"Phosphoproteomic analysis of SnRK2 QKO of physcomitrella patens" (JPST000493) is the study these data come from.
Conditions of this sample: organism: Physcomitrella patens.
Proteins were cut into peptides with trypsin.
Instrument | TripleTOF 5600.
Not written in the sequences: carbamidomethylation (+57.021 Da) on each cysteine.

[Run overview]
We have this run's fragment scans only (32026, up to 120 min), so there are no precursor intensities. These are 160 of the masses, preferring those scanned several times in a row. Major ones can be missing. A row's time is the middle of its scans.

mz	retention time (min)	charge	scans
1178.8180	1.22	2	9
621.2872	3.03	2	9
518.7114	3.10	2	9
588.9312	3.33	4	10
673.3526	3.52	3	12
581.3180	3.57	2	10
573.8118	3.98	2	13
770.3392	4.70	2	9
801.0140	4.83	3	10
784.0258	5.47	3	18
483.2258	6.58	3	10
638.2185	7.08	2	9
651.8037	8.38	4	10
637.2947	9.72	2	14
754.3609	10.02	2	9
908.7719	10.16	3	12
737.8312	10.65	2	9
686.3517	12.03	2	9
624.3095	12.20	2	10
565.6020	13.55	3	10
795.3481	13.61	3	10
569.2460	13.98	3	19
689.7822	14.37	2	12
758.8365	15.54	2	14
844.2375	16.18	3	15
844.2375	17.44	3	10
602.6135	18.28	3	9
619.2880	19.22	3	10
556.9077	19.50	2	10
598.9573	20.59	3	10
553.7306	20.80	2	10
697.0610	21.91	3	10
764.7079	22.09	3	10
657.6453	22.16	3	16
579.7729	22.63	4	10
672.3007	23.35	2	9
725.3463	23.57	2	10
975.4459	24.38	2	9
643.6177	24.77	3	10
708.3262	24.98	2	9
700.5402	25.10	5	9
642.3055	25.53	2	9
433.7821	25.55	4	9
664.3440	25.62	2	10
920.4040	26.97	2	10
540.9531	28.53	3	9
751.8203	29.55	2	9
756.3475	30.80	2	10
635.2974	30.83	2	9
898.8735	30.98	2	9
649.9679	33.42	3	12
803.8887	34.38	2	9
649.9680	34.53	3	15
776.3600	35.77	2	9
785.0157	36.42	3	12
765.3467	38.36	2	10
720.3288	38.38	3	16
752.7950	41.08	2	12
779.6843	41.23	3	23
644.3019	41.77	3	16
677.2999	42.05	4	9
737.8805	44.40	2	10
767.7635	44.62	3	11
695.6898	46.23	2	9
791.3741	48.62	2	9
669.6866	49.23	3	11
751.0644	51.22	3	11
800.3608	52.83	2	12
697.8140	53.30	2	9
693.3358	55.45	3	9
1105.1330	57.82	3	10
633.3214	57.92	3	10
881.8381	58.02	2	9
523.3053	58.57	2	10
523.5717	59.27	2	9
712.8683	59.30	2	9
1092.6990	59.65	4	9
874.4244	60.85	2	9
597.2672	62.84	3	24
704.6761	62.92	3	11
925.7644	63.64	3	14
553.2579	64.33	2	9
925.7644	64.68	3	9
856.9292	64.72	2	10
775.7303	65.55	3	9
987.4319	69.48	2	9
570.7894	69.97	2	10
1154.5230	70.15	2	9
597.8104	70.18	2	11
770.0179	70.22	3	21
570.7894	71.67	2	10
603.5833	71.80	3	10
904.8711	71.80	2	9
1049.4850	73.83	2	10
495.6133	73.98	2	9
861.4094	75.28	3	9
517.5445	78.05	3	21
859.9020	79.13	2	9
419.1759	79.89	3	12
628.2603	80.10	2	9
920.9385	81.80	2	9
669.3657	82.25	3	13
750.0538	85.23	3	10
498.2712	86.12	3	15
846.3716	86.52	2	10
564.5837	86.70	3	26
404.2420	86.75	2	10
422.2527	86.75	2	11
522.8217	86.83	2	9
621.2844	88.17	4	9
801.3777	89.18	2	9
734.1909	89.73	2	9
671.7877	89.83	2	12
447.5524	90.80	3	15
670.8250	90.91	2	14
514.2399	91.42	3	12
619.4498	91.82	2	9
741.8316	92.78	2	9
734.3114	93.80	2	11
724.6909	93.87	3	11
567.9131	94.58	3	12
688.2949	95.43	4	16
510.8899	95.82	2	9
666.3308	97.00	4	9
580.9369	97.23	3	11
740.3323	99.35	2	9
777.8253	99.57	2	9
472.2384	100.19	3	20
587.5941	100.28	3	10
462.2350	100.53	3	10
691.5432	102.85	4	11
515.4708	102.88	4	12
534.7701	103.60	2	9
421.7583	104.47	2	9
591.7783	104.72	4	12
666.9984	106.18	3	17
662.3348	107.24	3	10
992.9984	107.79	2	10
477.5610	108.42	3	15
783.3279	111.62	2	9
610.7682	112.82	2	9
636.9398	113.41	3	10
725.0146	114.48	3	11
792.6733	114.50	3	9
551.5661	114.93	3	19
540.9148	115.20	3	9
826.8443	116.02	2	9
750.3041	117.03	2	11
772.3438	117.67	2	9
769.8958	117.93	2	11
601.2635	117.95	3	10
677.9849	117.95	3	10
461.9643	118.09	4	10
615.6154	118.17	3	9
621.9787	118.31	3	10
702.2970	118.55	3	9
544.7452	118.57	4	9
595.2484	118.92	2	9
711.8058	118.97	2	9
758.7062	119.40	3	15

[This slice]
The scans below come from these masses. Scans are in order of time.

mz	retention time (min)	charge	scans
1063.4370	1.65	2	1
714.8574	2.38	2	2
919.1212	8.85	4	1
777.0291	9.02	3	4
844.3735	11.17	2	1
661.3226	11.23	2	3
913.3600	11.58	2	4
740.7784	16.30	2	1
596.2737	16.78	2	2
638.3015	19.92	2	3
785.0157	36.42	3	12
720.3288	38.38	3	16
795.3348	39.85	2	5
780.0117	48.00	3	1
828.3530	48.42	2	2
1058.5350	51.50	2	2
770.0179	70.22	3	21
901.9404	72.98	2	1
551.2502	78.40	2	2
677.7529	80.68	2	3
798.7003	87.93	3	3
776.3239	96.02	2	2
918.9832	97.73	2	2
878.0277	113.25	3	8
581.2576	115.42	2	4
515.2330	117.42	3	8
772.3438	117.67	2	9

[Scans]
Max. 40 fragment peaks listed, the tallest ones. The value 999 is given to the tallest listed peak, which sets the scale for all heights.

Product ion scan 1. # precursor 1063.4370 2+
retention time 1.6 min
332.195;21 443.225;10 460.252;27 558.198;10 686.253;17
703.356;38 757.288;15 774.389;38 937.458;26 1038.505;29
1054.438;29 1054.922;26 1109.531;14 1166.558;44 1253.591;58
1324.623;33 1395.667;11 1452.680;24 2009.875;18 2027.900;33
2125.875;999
What each peak is: 332.195 [y3]; 460.252 [y4]; 703.356 [y6]; 774.389 [y7]; 937.458 [y8]; 1038.505 [y9]; 1109.531 [y10]; 1166.558 [y11]; 1253.591 [y12]; 1324.623 [y13]; 1395.667 [y14]; 1452.680 [y15]; 443.225 [y4-NH3]; 1054.438 [precursor-H2O²⁺]; 1054.922 [precursor-NH3²⁺]; 2125.875 [precursor]
Best match: TS[+79.9663]SGNM[+15.9949]GAASGATYAGWQGQK - uncertain; TSS[+79.9663]GNM[+15.9949]GAASGATYAGWQGQK - uncertain; T[+79.9663]SSGNM[+15.9949]GAASGATYAGWQGQK - outside chance
Positional isomers that this scan does not fully resolve.

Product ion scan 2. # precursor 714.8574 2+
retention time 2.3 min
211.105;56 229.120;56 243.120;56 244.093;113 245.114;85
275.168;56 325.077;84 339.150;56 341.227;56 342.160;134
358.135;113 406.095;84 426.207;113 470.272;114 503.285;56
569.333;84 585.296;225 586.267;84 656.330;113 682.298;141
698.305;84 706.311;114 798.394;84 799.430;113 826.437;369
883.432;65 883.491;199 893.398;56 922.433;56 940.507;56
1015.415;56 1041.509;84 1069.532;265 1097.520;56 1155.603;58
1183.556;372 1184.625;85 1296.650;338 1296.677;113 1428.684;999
What each peak is: 341.227 [b3]; 470.272 [b4]; 585.296 [b5]; 656.330 [b6]; 826.437 [b8]; 1069.532 [b11]; 1183.556 [b12]; 1296.650 [b13]; 229.120 [y2-NH3]; 244.093 [int(DAG)]; 358.135 [int(GGEN)]
Best match: RALEDAGLGGENLN - secure

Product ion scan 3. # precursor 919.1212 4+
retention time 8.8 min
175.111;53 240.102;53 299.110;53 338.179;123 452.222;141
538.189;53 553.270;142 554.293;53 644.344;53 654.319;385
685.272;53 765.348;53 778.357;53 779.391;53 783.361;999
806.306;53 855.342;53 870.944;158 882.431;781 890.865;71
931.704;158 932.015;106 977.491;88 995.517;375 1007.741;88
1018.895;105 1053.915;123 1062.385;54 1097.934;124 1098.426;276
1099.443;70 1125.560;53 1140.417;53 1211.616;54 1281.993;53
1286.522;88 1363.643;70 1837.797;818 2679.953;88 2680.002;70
What each peak is: 338.179 [y2]; 452.222 [y3]; 553.270 [y4]; 654.319 [y5]; 783.361 [y6]; 882.431 [y7]; 995.517 [y8]; 1097.934 [b21²⁺]; 765.348 [y6-H2O]; 977.491 [y8-H2O]
Best match: M[+15.9949]DHHFDNGSNLHEGDEGGSAATSS[+79.9663]EIVETTNYR - uncertain; M[+15.9949]DHHFDNGSNLHEGDEGGSAATS[+79.9663]SEIVETTNYR - outside chance; M[+15.9949]DHHFDNGSNLHEGDEGGSAAT[+79.9663]SSEIVETTNYR - outside chance
Positional isomers that this scan does not fully resolve.

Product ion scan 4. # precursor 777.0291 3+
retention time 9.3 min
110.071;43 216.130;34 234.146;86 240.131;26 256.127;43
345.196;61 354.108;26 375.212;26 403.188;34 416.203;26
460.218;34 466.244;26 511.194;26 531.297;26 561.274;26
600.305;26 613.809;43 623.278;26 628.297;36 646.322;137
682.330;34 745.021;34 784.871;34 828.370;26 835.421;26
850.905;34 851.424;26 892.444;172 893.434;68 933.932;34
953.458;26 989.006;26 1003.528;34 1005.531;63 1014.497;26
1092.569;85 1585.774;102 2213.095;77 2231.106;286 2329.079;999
What each peak is: 234.146 [y2]; 835.421 [y8]; 892.444 [y9]; 1005.531 [y10]; 1092.569 [y11]; 1585.774 [y16]; 850.905 [y17²⁺]; 354.108 [b3]; 216.130 [y2-H2O]; 256.127 [b3-H3PO4]; 531.297 [b5-H3PO4]; 646.322 [b6-H3PO4]; 613.809 [b12-H3PO4²⁺]; 784.871 [b16-H3PO4²⁺]; 2329.079 [precursor]; 110.071 [immonium H]
Best match: S[+79.9663]VSFKDPASTHSLGGDQTSISK - uncertain; SVS[+79.9663]FKDPASTHSLGGDQTSISK - outside chance
Positional isomers that this scan does not fully resolve.

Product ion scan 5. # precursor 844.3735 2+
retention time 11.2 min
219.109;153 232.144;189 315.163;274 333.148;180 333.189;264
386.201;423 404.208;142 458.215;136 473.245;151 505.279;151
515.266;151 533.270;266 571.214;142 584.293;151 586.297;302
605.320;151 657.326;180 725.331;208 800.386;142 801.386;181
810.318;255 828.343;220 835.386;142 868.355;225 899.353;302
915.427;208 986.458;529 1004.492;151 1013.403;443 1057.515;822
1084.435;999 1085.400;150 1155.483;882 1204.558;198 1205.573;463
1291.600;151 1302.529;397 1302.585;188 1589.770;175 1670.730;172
What each peak is: 232.144 [y2]; 333.189 [y3]; 571.214 [y5]; 899.353 [y8]; 1013.403 [y9]; 1084.435 [y10]; 1155.483 [y11]; 1302.529 [y12]; 315.163 [b3]; 386.201 [b4]; 533.270 [b5]; 473.245 [y5-H3PO4]; 810.318 [y7-H2O]; 801.386 [y8-H3PO4]; 915.427 [y9-H3PO4]; 458.215 [y9-H3PO4²⁺]; 986.458 [y10-H3PO4]; 1057.515 [y11-H3PO4]; 1204.558 [y12-H3PO4]; 515.266 [b5-H2O]; 586.297 [b6-H2O]; 657.326 [b7-H2O]; 835.386 [precursor-H2O²⁺]; 219.109 [int(AF)]
Best match: SINAFAANAEQS[+79.9663]ATGR - secure

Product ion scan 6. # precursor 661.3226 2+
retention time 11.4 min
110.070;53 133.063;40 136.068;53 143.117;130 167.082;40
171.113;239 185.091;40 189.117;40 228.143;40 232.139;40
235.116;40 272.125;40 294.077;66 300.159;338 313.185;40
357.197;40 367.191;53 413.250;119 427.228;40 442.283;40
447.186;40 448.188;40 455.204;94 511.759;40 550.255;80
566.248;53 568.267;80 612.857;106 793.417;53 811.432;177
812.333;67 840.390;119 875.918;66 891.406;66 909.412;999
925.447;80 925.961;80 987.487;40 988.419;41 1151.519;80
What each peak is: 909.412 [y8]; 455.204 [y8²⁺]; 511.759 [y9²⁺]; 1151.519 [y10]; 171.113 [b2]; 300.159 [b3]; 313.185 [y3-H3PO4]; 427.228 [y4-H3PO4]; 811.432 [y8-H3PO4]; 891.406 [y8-H2O]; 143.117 [a2]; 167.082 [int(PS-H2O)]; 185.091 [int(PS)]; 272.125 [int(PSS)]
Best match: AVEIPSSINS[+79.9663]PK - probable

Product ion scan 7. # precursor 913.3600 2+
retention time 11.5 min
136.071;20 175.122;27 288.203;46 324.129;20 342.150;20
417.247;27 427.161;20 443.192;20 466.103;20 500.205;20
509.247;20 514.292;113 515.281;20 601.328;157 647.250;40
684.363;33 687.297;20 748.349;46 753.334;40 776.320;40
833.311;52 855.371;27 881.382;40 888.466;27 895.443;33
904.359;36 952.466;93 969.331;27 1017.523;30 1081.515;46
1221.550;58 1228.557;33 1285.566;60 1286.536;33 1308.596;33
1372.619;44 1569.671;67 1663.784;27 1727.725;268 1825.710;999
What each peak is: 175.122 [y1]; 288.203 [y2]; 417.247 [y3]; 514.292 [y4]; 601.328 [y5]; 895.443 [y7]; 952.466 [y8]; 1081.515 [y9]; 1228.557 [y10]; 1285.566 [y11]; 1372.619 [y12]; 888.466 [y8-CH4SO]; 1308.596 [y12-CH4SO]; 1569.671 [y14-H3PO4]; 443.192 [b5-H3PO4]; 500.205 [b6-H3PO4]; 647.250 [b7-H3PO4]; 833.311 [b9-H3PO4]; 904.359 [precursor-H2O²⁺]
Best match: SAS[+79.9663]QSGM[+15.9949]EGFM[+15.9949]SPELR - favoured; S[+79.9663]ASQSGM[+15.9949]EGFM[+15.9949]SPELR - outside chance; SASQS[+79.9663]GM[+15.9949]EGFM[+15.9949]SPELR - outside chance
Positional isomers that this scan does not fully resolve.

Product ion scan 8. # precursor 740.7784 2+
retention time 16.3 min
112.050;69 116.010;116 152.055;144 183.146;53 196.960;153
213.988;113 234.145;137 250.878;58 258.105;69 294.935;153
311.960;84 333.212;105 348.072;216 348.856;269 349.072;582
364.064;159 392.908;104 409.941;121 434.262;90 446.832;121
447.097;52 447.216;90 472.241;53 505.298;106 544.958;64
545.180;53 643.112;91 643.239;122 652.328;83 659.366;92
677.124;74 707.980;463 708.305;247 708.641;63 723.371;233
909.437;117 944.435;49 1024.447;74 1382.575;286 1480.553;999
What each peak is: 234.145 [y2]; 333.212 [y3]; 434.262 [y4]; 505.298 [y5]; 652.328 [y6]; 723.371 [y7]; 909.437 [y9]; 1480.553 [precursor]
Best match: S[+79.9663]DSSDGEAM[+15.9949]ATVSK - outside chance; SDSS[+79.9663]DGEAM[+15.9949]ATVSK - outside chance; SDS[+79.9663]SDGEAM[+15.9949]ATVSK - outside chance
Positional isomers that this scan does not fully resolve.

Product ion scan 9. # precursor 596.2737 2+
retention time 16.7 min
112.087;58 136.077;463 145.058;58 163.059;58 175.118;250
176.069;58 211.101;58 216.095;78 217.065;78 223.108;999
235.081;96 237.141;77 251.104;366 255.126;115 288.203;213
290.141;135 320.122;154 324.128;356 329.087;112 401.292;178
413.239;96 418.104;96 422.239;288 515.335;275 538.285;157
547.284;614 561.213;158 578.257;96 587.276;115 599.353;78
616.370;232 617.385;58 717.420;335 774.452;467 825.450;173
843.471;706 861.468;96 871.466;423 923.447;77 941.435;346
What each peak is: 175.118 [y1]; 288.203 [y2]; 401.292 [y3]; 515.335 [y4]; 616.370 [y5]; 717.420 [y6]; 774.452 [y7]; 941.435 [y8]; 251.104 [b2]; 418.104 [b3]; 599.353 [y5-NH3]; 843.471 [y8-H3PO4]; 923.447 [y8-H2O]; 422.239 [y8-H3PO4²⁺]; 320.122 [b3-H3PO4]; 223.108 [a2]; 547.284 [precursor-H3PO4²⁺]; 587.276 [precursor-H2O²⁺]; 112.087 [immonium R-NH3]; 136.077 [immonium Y]
Best match: SYS[+79.9663]GTTNLLR - secure

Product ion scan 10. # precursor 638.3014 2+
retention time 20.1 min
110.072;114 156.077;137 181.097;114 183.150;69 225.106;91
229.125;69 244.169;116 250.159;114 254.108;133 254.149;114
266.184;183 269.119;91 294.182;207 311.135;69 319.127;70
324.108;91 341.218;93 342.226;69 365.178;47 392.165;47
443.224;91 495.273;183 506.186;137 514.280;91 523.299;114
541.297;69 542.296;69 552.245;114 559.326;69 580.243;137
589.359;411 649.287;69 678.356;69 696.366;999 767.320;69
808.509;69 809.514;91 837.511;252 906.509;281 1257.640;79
What each peak is: 156.077 [y1]; 443.224 [y4]; 542.296 [y5]; 696.366 [y7]; 906.509 [y9]; 580.243 [b5]; 678.356 [y7-H2O]; 495.273 [y10-H3PO4²⁺]; 552.245 [a5]; 254.149 [int(PGV)]; 541.297 [int(PGVSSL)]; 110.072 [immonium H]
Best match: STT[+79.9663]PIPGVSSLH - favoured

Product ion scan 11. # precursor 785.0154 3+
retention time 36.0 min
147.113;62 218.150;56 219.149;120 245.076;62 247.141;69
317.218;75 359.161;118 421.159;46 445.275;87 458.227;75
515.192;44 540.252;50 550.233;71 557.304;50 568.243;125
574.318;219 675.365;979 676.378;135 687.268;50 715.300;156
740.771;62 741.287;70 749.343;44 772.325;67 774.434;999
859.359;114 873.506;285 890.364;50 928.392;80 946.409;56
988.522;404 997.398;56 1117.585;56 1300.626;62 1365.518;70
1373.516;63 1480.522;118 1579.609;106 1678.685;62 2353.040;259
What each peak is: 147.113 [y1]; 218.150 [y2]; 317.218 [y3]; 445.275 [y4]; 574.318 [y5]; 675.365 [y6]; 774.434 [y7]; 873.506 [y8]; 988.522 [y9]; 1117.585 [y10]; 247.141 [b2]; 1365.518 [b12]; 1480.522 [b13]; 1579.609 [b14]; 1678.685 [b15]; 219.149 [a2]; 2353.040 [precursor]; 245.076 [int(ED)]; 458.227 [int(VTEQ)]
Best match: VFSSM[+31.9898]FGSSCNEDVVTEQVAK - favoured

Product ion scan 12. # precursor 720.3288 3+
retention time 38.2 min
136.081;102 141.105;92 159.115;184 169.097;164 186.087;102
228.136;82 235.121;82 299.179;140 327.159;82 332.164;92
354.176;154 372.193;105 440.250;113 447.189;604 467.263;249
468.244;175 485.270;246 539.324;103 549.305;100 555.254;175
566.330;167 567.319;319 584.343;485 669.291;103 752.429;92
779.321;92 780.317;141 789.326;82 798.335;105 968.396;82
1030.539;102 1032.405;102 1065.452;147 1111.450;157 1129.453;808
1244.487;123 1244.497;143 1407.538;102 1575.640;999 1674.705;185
What each peak is: 555.254 [y6]; 669.291 [y7]; 798.335 [y8]; 1032.405 [y10]; 1129.453 [y11]; 1244.487 [y12]; 1407.538 [y13]; 1575.640 [y15]; 1674.705 [y16]; 372.193 [b4]; 485.270 [b5]; 584.343 [b6]; 752.429 [b8]; 1030.539 [b10]; 780.317 [y8-H2O]; 1065.452 [y11-CH4SO]; 1111.450 [y11-H2O]; 779.321 [y15-H2O²⁺]; 169.097 [b2-H2O]; 354.176 [b4-H2O]; 467.263 [b5-H2O]; 468.244 [b5-NH3]; 566.330 [b6-H2O]; 567.319 [b6-NH3]; 159.115 [a2]; 186.087 [int(AN)]; 228.136 [int(NL)]; 235.121 [int(PH)]; 447.189 [int(PAYD)]
Best match: SVANLVPAYDPSM[+15.9949]ENGPHGTS - secure

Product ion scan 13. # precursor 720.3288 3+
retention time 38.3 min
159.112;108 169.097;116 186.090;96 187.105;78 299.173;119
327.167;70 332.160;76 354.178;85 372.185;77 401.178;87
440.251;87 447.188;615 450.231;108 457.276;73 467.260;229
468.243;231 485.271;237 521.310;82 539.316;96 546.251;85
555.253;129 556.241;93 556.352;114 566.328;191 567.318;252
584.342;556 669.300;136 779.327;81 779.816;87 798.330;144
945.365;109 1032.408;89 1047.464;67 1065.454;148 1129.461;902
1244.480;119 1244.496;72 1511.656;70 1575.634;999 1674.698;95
The same precursor as scan 12 and at about the same time. Shared peaks include scan 12's y6, y7, y8, y10, y11, y12, y15 and y16.
What each peak is: 401.178 [y4]; 555.253 [y6]; 669.300 [y7]; 798.330 [y8]; 945.365 [y9]; 1032.408 [y10]; 1129.461 [y11]; 1244.480 [y12]; 1575.634 [y15]; 1674.698 [y16]; 187.105 [b2]; 372.185 [b4]; 485.271 [b5]; 584.342 [b6]; 1065.454 [y11-CH4SO]; 779.327 [y15-H2O²⁺]; 779.816 [y15-NH3²⁺]; 169.097 [b2-H2O]; 354.178 [b4-H2O]; 467.260 [b5-H2O]; 468.243 [b5-NH3]; 566.328 [b6-H2O]; 567.318 [b6-NH3]; 159.112 [a2]; 457.276 [a5]; 299.173 [int(ANL)]; 332.160 [int(PAY)]; 447.188 [int(PAYD)]
Best match: SVANLVPAYDPSM[+15.9949]ENGPHGTS - secure

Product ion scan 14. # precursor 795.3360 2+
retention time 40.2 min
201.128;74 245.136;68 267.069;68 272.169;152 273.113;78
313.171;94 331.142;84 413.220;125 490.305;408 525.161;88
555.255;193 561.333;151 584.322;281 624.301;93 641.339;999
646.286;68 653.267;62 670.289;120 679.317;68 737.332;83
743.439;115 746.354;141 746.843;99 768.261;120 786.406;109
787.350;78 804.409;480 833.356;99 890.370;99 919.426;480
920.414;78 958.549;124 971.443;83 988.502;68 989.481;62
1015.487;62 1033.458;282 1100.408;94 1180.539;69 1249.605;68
What each peak is: 272.169 [y2]; 584.322 [y6]; 641.339 [y7]; 804.409 [y8]; 919.426 [y9]; 1033.458 [y10]; 1180.539 [y11]; 624.301 [y7-NH3]; 768.261 [b6-H2O]; 746.354 [precursor-H3PO4²⁺]
Best match: ELS[+79.9663]FNDYGPSGAPR - secure

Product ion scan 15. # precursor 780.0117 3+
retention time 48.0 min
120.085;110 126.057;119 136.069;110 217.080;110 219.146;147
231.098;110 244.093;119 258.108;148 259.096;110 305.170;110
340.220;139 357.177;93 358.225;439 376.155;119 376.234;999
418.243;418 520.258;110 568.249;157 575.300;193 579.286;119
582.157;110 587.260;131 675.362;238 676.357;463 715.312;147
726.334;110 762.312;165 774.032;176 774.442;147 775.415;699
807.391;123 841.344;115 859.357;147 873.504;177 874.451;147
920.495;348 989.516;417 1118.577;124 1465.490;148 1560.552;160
What each peak is: 575.300 [y5]; 676.357 [y6]; 775.415 [y7]; 989.516 [y9]; 1118.577 [y10]; 568.249 [b5]; 715.312 [b6]; 859.357 [b8]; 841.344 [b8-H2O]; 219.146 [a2]
Best match: VFSSM[+15.9949]FGSSCNEDVVTEQ[+0.9840]VAK - probable

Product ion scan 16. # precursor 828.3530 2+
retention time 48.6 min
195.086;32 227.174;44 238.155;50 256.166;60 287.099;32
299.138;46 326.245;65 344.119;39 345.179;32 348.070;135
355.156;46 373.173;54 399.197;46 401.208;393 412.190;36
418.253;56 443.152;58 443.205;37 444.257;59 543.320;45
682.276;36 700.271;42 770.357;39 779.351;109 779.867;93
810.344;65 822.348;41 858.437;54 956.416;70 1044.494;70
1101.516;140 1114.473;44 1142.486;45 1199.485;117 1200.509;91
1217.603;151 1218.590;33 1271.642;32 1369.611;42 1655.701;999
What each peak is: 443.152 [y3]; 956.416 [y7]; 1142.486 [y9]; 1199.485 [y10]; 1369.611 [y12]; 287.099 [b3]; 344.119 [b4]; 1114.473 [b11]; 345.179 [y3-H3PO4]; 543.320 [y5-H3PO4]; 858.437 [y7-H3PO4]; 1044.494 [y9-H3PO4]; 1101.516 [y10-H3PO4]; 1271.642 [y12-H3PO4]; 682.276 [b8-H2O]; 779.351 [precursor-H3PO4²⁺]; 1655.701 [precursor]
Best match: NGDGLGGEWEVVS[+79.9663]EK - secure

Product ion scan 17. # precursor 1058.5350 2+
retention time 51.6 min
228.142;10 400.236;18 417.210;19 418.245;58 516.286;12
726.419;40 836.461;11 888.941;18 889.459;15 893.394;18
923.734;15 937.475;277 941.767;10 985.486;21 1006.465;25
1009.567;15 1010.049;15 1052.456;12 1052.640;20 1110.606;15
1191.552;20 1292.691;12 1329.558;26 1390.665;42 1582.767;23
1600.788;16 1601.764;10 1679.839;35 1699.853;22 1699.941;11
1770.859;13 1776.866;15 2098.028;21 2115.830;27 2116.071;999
What each peak is: 417.210 [y4]; 516.286 [y5]; 726.419 [y7]; 1110.606 [y11]; 228.142 [b2]; 893.394 [b9]; 1006.465 [b10]; 1191.552 [b12]; 1390.665 [b14]; 1600.788 [b16]; 1699.853 [b17]; 1770.859 [b18]; 985.486 [b20²⁺]; 1292.691 [b14-H3PO4]; 1582.767 [b16-H2O]; 2116.071 [precursor]
Best match: ARPS[+79.9663]SASGVLGQAQPLVAQAQ - outside chance; ARPSSAS[+79.9663]GVLGQAQPLVAQAQ - outside chance; ARPSS[+79.9663]ASGVLGQAQPLVAQAQ - outside chance
Positional isomers that this scan does not fully resolve.

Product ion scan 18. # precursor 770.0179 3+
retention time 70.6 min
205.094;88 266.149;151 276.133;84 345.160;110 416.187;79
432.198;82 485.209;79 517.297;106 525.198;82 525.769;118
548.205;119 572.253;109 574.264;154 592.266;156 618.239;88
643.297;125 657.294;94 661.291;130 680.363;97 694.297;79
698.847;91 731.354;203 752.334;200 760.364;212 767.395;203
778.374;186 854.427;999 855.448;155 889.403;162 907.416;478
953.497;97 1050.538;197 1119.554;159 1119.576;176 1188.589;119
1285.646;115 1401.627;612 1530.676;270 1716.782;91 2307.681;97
What each peak is: 517.297 [y5]; 680.363 [y6]; 767.395 [y7]; 854.427 [y8]; 953.497 [y9]; 1050.538 [y10]; 525.769 [y10²⁺]; 1401.627 [y13]; 1530.676 [y14]; 1716.782 [y16]; 205.094 [b2]; 276.133 [b3]; 592.266 [b7]; 778.374 [b9]; 907.416 [b10]; 1119.576 [y11-H3PO4]; 345.160 [b4-H2O]; 574.264 [b7-H2O]; 661.291 [b8-H2O]; 760.364 [b9-H2O]; 889.403 [b10-H2O]
Best match: FGASSAASVEPSS[+79.9663]PVSSYADALK - probable

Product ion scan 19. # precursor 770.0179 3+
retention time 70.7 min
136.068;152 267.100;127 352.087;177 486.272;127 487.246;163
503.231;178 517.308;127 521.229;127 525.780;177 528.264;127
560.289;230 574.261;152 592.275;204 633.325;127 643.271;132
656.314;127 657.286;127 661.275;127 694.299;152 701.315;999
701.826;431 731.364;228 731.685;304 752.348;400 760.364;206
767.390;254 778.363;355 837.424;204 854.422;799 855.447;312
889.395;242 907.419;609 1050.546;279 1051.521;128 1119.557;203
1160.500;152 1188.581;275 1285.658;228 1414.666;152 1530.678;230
The same precursor as scan 18 and at about the same time. Shared peaks include scan 18's b9, b10, y5, y7, y8, y10, y10²⁺ and y14.
What each peak is: 517.308 [y5]; 767.390 [y7]; 854.422 [y8]; 1050.546 [y10]; 525.780 [y10²⁺]; 701.315 [y13²⁺]; 1530.678 [y14]; 521.229 [b6]; 592.275 [b7]; 778.363 [b9]; 907.419 [b10]; 1119.557 [y11-H3PO4]; 560.289 [y11-H3PO4²⁺]; 503.231 [b6-H2O]; 574.261 [b7-H2O]; 760.364 [b9-H2O]; 889.395 [b10-H2O]; 1160.500 [b13-H3PO4]
Best match: FGASSAASVEPSS[+79.9663]PVSSYADALK - probable

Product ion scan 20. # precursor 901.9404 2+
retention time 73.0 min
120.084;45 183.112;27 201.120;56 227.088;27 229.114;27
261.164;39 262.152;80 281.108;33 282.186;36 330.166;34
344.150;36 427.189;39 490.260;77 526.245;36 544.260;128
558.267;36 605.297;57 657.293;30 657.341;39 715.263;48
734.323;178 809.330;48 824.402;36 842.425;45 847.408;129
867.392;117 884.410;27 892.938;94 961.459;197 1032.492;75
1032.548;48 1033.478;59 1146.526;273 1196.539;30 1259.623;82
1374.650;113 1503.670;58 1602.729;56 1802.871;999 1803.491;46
What each peak is: 262.152 [y2]; 490.260 [y4]; 605.297 [y5]; 734.323 [y6]; 847.408 [y7]; 961.459 [y8]; 1032.492 [y9]; 1146.526 [y10]; 1259.623 [y11]; 1374.650 [y12]; 1503.670 [y13]; 1602.729 [y14]; 201.120 [b2]; 544.260 [b5]; 657.341 [b6]; 842.425 [b8]; 183.112 [b2-H2O]; 282.186 [b3-H2O]; 526.245 [b5-H2O]; 824.402 [b8-H2O]; 892.938 [precursor-H2O²⁺]; 1802.871 [precursor]; 330.166 [int(TVE)]
Best match: VTVEDINANIEDLDSR - secure

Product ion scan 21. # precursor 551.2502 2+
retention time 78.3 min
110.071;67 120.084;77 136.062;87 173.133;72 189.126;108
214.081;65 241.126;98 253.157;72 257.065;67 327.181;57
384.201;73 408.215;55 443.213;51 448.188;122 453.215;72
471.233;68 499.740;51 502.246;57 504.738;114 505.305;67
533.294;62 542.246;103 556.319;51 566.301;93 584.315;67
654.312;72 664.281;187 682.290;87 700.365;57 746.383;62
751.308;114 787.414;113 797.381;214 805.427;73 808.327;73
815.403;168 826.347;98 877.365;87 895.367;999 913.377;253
What each peak is: 189.126 [y2]; 533.294 [y6]; 682.290 [b6]; 826.347 [b8]; 913.377 [b9]; 241.126 [b2-NH3]; 327.181 [b3-H3PO4]; 384.201 [b4-H3PO4]; 471.233 [b5-H3PO4]; 584.315 [b6-H3PO4]; 664.281 [b6-H2O]; 751.308 [b7-H2O]; 808.327 [b8-H2O]; 815.403 [b9-H3PO4]; 895.367 [b9-H2O]; 448.188 [b9-H2O²⁺]; 542.246 [precursor-H2O²⁺]
Best match: TRS[+79.9663]GSISGSIG - probable; T[+79.9663]RSGSISGSIG - outside chance
Positional isomers that this scan does not fully resolve.

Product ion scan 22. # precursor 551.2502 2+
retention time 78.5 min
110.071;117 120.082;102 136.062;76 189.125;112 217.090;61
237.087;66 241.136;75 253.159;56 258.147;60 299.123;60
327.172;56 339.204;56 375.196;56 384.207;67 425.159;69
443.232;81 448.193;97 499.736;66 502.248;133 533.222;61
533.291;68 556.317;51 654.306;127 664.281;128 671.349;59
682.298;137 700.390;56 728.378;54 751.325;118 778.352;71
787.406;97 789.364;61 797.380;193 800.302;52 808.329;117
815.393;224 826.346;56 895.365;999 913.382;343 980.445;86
The same precursor as scan 21 and at about the same time. The peaks in common include that scan's b6, b8, b9, y2 and y6.
What each peak is: 189.125 [y2]; 533.291 [y6]; 425.159 [b3]; 682.298 [b6]; 826.346 [b8]; 913.382 [b9]; 258.147 [y3-H2O]; 327.172 [b3-H3PO4]; 384.207 [b4-H3PO4]; 664.281 [b6-H2O]; 671.349 [b7-H3PO4]; 751.325 [b7-H2O]; 728.378 [b8-H3PO4]; 808.329 [b8-H2O]; 815.393 [b9-H3PO4]; 895.365 [b9-H2O]; 448.193 [b9-H2O²⁺]; 654.306 [a6]
Best match: TRS[+79.9663]GSISGSIG - favoured; T[+79.9663]RSGSISGSIG - outside chance; TRSGS[+79.9663]ISGSIG - outside chance
Positional isomers that this scan does not fully resolve.

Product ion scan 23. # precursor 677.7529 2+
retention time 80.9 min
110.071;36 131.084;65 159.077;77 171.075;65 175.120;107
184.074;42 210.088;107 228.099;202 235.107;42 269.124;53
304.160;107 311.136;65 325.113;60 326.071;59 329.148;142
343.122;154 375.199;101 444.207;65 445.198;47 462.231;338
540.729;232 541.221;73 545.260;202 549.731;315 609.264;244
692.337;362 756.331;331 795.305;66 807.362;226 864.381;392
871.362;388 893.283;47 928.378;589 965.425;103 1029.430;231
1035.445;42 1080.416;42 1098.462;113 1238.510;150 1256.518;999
What each peak is: 175.120 [y1]; 304.160 [y2]; 375.199 [y3]; 462.231 [y4]; 609.264 [y5]; 756.331 [y6]; 871.362 [y7]; 928.378 [y8]; 1029.430 [y9]; 159.077 [b2]; 326.071 [b3]; 893.283 [b8]; 445.198 [y4-NH3]; 692.337 [y6-CH4SO]; 807.362 [y7-CH4SO]; 864.381 [y8-CH4SO]; 1098.462 [y10-H3PO4]; 549.731 [y10-H3PO4²⁺]; 228.099 [b3-H3PO4]; 329.148 [b4-H3PO4]; 795.305 [b8-H3PO4]
Best match: SAS[+79.9663]TGDFM[+15.9949]SAER - secure

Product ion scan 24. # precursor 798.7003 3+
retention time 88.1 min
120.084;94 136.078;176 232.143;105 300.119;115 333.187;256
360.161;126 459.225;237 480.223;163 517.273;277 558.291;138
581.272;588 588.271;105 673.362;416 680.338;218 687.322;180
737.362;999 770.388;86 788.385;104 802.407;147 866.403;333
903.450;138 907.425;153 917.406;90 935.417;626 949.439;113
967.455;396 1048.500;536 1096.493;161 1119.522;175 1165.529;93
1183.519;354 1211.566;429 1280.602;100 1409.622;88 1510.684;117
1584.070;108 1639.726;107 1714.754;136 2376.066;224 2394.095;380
What each peak is: 232.143 [y2]; 333.187 [y3]; 480.223 [y4]; 581.272 [y5]; 680.338 [y6]; 737.362 [y7]; 866.403 [y8]; 967.455 [y9]; 1096.493 [y10]; 1183.519 [y11]; 459.225 [b4]; 558.291 [b5]; 788.385 [b7]; 935.417 [b8]; 1048.500 [b9]; 1211.566 [b10]; 1714.754 [b15]; 517.273 [y5-CH4SO]; 673.362 [y7-CH4SO]; 802.407 [y8-CH4SO]; 903.450 [y9-CH4SO]; 949.439 [y9-H2O]; 1119.522 [y11-CH4SO]; 917.406 [b8-H2O]; 1409.622 [b12-H2O]; 1510.684 [b13-H2O]; 1639.726 [b14-H2O]; 907.425 [a8]; 2394.095 [precursor]; 136.078 [immonium Y]
Best match: VPDFVETM[+15.9949]IYSETEGVTM[+15.9949]TGR - secure

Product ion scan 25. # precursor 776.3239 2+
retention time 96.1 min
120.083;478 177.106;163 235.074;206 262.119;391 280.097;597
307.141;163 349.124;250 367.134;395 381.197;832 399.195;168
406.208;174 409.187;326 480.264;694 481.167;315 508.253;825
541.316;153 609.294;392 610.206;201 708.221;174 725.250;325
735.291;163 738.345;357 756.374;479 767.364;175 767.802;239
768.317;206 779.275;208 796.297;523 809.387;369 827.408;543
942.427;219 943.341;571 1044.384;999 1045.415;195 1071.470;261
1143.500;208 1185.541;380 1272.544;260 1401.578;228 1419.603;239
What each peak is: 280.097 [y2]; 367.134 [y3]; 481.167 [y4]; 610.206 [y5]; 725.250 [y6]; 943.341 [y8]; 1044.384 [y9]; 262.119 [b3]; 409.187 [b4]; 508.253 [b5]; 609.294 [b6]; 756.374 [b7]; 827.408 [b8]; 942.427 [b9]; 1071.470 [b10]; 1185.541 [b11]; 1272.544 [b12]; 1419.603 [b13]; 349.124 [y3-H2O]; 708.221 [y6-NH3]; 809.387 [b8-H2O]; 1401.578 [b13-H2O]; 767.802 [precursor-NH3²⁺]; 235.074 [int(SM[+15.9949])]; 120.083 [immonium F]
Best match: GFGFVTFADENSM[+15.9949]N - secure

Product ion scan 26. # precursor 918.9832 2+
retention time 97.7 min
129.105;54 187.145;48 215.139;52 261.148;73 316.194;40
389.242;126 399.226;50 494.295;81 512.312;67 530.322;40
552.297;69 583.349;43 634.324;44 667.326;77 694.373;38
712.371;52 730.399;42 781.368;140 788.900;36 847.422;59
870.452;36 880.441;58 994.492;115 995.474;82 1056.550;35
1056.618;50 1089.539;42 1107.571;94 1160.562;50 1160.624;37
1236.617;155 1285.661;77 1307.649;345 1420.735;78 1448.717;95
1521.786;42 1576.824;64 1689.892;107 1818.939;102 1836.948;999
What each peak is: 261.148 [y2]; 389.242 [y3]; 552.297 [y4]; 667.326 [y5]; 781.368 [y6]; 880.441 [y7]; 994.492 [y8]; 1107.571 [y9]; 1236.617 [y10]; 1307.649 [y11]; 1420.735 [y12]; 1521.786 [y13]; 215.139 [b2]; 530.322 [b5]; 730.399 [b7]; 1285.661 [b12]; 1448.717 [b13]; 1576.824 [b14]; 788.900 [b14²⁺]; 1689.892 [b15]; 1089.539 [y9-H2O]; 399.226 [b4-H2O]; 512.312 [b5-H2O]; 583.349 [b6-H2O]; 187.145 [a2]
Best match: TLTTLAELNVNDYKLE - secure

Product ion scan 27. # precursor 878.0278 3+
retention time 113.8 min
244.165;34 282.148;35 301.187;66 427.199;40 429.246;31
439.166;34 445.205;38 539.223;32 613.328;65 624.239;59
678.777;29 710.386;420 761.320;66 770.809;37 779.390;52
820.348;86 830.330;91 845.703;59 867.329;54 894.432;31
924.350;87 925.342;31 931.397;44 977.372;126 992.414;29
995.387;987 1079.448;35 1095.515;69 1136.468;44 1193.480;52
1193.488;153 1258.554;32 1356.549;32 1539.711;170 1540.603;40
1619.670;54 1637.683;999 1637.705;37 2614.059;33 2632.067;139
What each peak is: 244.165 [y2]; 301.187 [y3]; 429.246 [y5]; 613.328 [y7]; 710.386 [y8]; 992.414 [y10]; 1079.448 [y11]; 1136.468 [y12]; 1193.480 [y13]; 1356.549 [y14]; 678.777 [y14²⁺]; 1540.603 [y16]; 770.809 [y16²⁺]; 1637.683 [y17]; 439.166 [b3]; 624.239 [b6]; 867.329 [b9]; 924.350 [b10]; 995.387 [b11]; 779.390 [y9-H3PO4]; 894.432 [y10-H3PO4]; 1095.515 [y13-H3PO4]; 1258.554 [y14-H3PO4]; 1539.711 [y17-H3PO4]; 1619.670 [y17-H2O]; 977.372 [b11-H2O]; 2632.067 [precursor]; 445.205 [int(PPSY)]
Best match: M[+15.9949]YQGGAGGEGAPPSYGGSDS[+79.9663]PPSGAGPK - probable

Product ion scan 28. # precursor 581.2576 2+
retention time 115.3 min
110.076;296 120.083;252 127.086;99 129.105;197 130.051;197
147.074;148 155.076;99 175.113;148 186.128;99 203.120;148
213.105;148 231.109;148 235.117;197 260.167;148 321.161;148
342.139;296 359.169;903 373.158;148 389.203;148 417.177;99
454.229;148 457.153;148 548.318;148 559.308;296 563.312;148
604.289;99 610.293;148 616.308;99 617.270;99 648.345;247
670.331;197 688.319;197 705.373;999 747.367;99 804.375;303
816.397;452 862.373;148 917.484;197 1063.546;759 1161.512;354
What each peak is: 147.074 [y1]; 648.345 [y6]; 705.373 [y7]; 457.153 [b3]; 130.051 [y1-NH3]; 816.397 [y8-NH3]; 231.109 [b2-H3PO4]; 359.169 [b3-H3PO4]; 610.293 [b6-H3PO4]; 747.367 [b7-H3PO4]; 804.375 [b8-H3PO4]; 1161.512 [precursor]; 235.117 [int(PH)]; 120.083 [immonium F]
Best match: T[+79.9663]FQGPPHGIQ - secure

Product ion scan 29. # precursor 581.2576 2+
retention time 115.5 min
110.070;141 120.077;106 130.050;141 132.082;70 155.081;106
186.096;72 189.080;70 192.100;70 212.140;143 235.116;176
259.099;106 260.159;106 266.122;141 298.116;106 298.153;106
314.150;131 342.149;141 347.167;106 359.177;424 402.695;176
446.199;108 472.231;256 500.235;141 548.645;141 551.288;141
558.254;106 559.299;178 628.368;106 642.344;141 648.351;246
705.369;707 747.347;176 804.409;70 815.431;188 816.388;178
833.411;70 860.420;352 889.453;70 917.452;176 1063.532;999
What each peak is: 260.159 [y2]; 551.288 [y5]; 648.351 [y6]; 705.369 [y7]; 833.411 [y8]; 130.050 [y1-NH3]; 816.388 [y8-NH3]; 359.177 [b3-H3PO4]; 747.347 [b7-H3PO4]; 402.695 [b8-H3PO4²⁺]; 917.452 [b9-H3PO4]; 110.070 [immonium H]; 120.077 [immonium F]
Best match: T[+79.9663]FQGPPHGIQ - secure

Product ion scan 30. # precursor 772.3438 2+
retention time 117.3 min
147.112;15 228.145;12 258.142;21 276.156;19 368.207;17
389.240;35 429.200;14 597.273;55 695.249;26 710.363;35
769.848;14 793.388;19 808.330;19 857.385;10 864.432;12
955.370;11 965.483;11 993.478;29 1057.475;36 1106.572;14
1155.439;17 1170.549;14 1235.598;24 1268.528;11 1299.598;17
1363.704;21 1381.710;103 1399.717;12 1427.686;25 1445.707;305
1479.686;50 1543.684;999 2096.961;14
What each peak is: 147.112 [y1]; 276.156 [y2]; 389.240 [y3]; 228.145 [b2]; 695.249 [b6]; 808.330 [b7]; 955.370 [b8]; 1155.439 [b10]; 1268.528 [b11]; 258.142 [y2-H2O]; 368.207 [b4-H3PO4]; 597.273 [b6-H3PO4]; 710.363 [b7-H3PO4]; 857.385 [b8-H3PO4]; 429.200 [b8-H3PO4²⁺]; 1057.475 [b10-H3PO4]; 1170.549 [b11-H3PO4]; 1299.598 [b12-H3PO4]; 1543.684 [precursor]
Best match: RAAS[+79.9663]NDLM[+15.9949]AELEK - secure

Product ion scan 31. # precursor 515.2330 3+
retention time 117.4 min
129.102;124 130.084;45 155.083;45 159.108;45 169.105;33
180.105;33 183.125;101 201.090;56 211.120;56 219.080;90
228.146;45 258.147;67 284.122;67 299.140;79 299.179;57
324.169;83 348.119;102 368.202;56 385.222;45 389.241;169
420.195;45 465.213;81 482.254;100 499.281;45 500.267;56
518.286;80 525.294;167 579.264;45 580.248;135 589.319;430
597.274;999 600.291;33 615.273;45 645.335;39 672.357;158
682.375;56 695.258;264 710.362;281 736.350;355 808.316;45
The same neutral mass as scan 30, in a different charge state and at about the same time. Shared peaks include that scan's b2, b6 and y3.
What each peak is: 389.241 [y3]; 518.286 [y4]; 589.319 [y5]; 736.350 [y6]; 228.146 [b2]; 299.179 [b3]; 695.258 [b6]; 129.102 [y1-H2O]; 130.084 [y1-NH3]; 258.147 [y2-H2O]; 500.267 [y4-H2O]; 672.357 [y6-CH4SO]; 211.120 [b2-NH3]; 368.202 [b4-H3PO4]; 482.254 [b5-H3PO4]; 597.274 [b6-H3PO4]; 299.140 [b6-H3PO4²⁺]; 710.362 [b7-H3PO4]; 219.080 [int(M[+15.9949]A)]
Best match: RAAS[+79.9663]NDLM[+15.9949]AELEK - secure

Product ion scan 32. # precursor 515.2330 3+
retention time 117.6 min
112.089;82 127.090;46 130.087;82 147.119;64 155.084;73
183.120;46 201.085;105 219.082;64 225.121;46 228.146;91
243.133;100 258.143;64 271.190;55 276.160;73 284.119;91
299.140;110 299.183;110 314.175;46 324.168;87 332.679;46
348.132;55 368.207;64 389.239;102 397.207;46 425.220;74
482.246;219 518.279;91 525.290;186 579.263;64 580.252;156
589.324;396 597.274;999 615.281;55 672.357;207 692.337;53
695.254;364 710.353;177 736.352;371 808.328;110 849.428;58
Same precursor as scan 31 and at about the same time. Recurring here: scan 31's b2, b3, b6, y3, y4, y5 and y6.
What each peak is: 276.160 [y2]; 389.239 [y3]; 518.279 [y4]; 589.324 [y5]; 736.352 [y6]; 849.428 [y7]; 425.220 [y7²⁺]; 228.146 [b2]; 299.183 [b3]; 695.254 [b6]; 348.132 [b6²⁺]; 808.328 [b7]; 130.087 [y1-NH3]; 258.143 [y2-H2O]; 672.357 [y6-CH4SO]; 368.207 [b4-H3PO4]; 482.246 [b5-H3PO4]; 597.274 [b6-H3PO4]; 299.140 [b6-H3PO4²⁺]; 710.353 [b7-H3PO4]; 271.190 [a3]; 201.085 [int(AE)]; 219.082 [int(M[+15.9949]A)]; 243.133 [int(EL)]
Best match: RAAS[+79.9663]NDLM[+15.9949]AELEK - secure

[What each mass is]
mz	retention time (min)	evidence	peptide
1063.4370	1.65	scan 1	TS[+79.9663]SGNM[+15.9949]GAASGATYAGWQGQK (site uncertain)
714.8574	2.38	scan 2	RALEDAGLGGENLN
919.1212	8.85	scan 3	M[+15.9949]DHHFDNGSNLHEGDEGGSAATSS[+79.9663]EIVETTNYR (only a guess)
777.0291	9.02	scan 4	S[+79.9663]VSFKDPASTHSLGGDQTSISK (site uncertain)
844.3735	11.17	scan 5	SINAFAANAEQS[+79.9663]ATGR
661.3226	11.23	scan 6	AVEIPSSINS[+79.9663]PK
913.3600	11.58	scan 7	SAS[+79.9663]QSGM[+15.9949]EGFM[+15.9949]SPELR (site uncertain)
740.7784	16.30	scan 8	S[+79.9663]DSSDGEAM[+15.9949]ATVSK (site uncertain)
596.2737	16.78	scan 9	SYS[+79.9663]GTTNLLR
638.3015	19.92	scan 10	STT[+79.9663]PIPGVSSLH (uncertain)
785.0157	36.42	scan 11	VFSSM[+31.9898]FGSSCNEDVVTEQVAK (uncertain)
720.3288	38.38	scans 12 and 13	SVANLVPAYDPSM[+15.9949]ENGPHGTS
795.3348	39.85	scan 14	ELS[+79.9663]FNDYGPSGAPR
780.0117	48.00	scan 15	VFSSM[+15.9949]FGSSCNEDVVTEQ[+0.9840]VAK
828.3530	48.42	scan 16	NGDGLGGEWEVVS[+79.9663]EK
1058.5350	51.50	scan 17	ARPS[+79.9663]SASGVLGQAQPLVAQAQ (site uncertain)
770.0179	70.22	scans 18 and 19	FGASSAASVEPSS[+79.9663]PVSSYADALK
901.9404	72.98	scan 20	VTVEDINANIEDLDSR
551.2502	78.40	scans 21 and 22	TRS[+79.9663]GSISGSIG (site uncertain)
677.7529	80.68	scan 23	SAS[+79.9663]TGDFM[+15.9949]SAER
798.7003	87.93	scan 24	VPDFVETM[+15.9949]IYSETEGVTM[+15.9949]TGR
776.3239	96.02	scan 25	GFGFVTFADENSM[+15.9949]N
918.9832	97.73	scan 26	TLTTLAELNVNDYKLE
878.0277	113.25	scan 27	M[+15.9949]YQGGAGGEGAPPSYGGSDS[+79.9663]PPSGAGPK
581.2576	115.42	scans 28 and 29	T[+79.9663]FQGPPHGIQ
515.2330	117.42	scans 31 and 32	RAAS[+79.9663]NDLM[+15.9949]AELEK
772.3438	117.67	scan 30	RAAS[+79.9663]NDLM[+15.9949]AELEK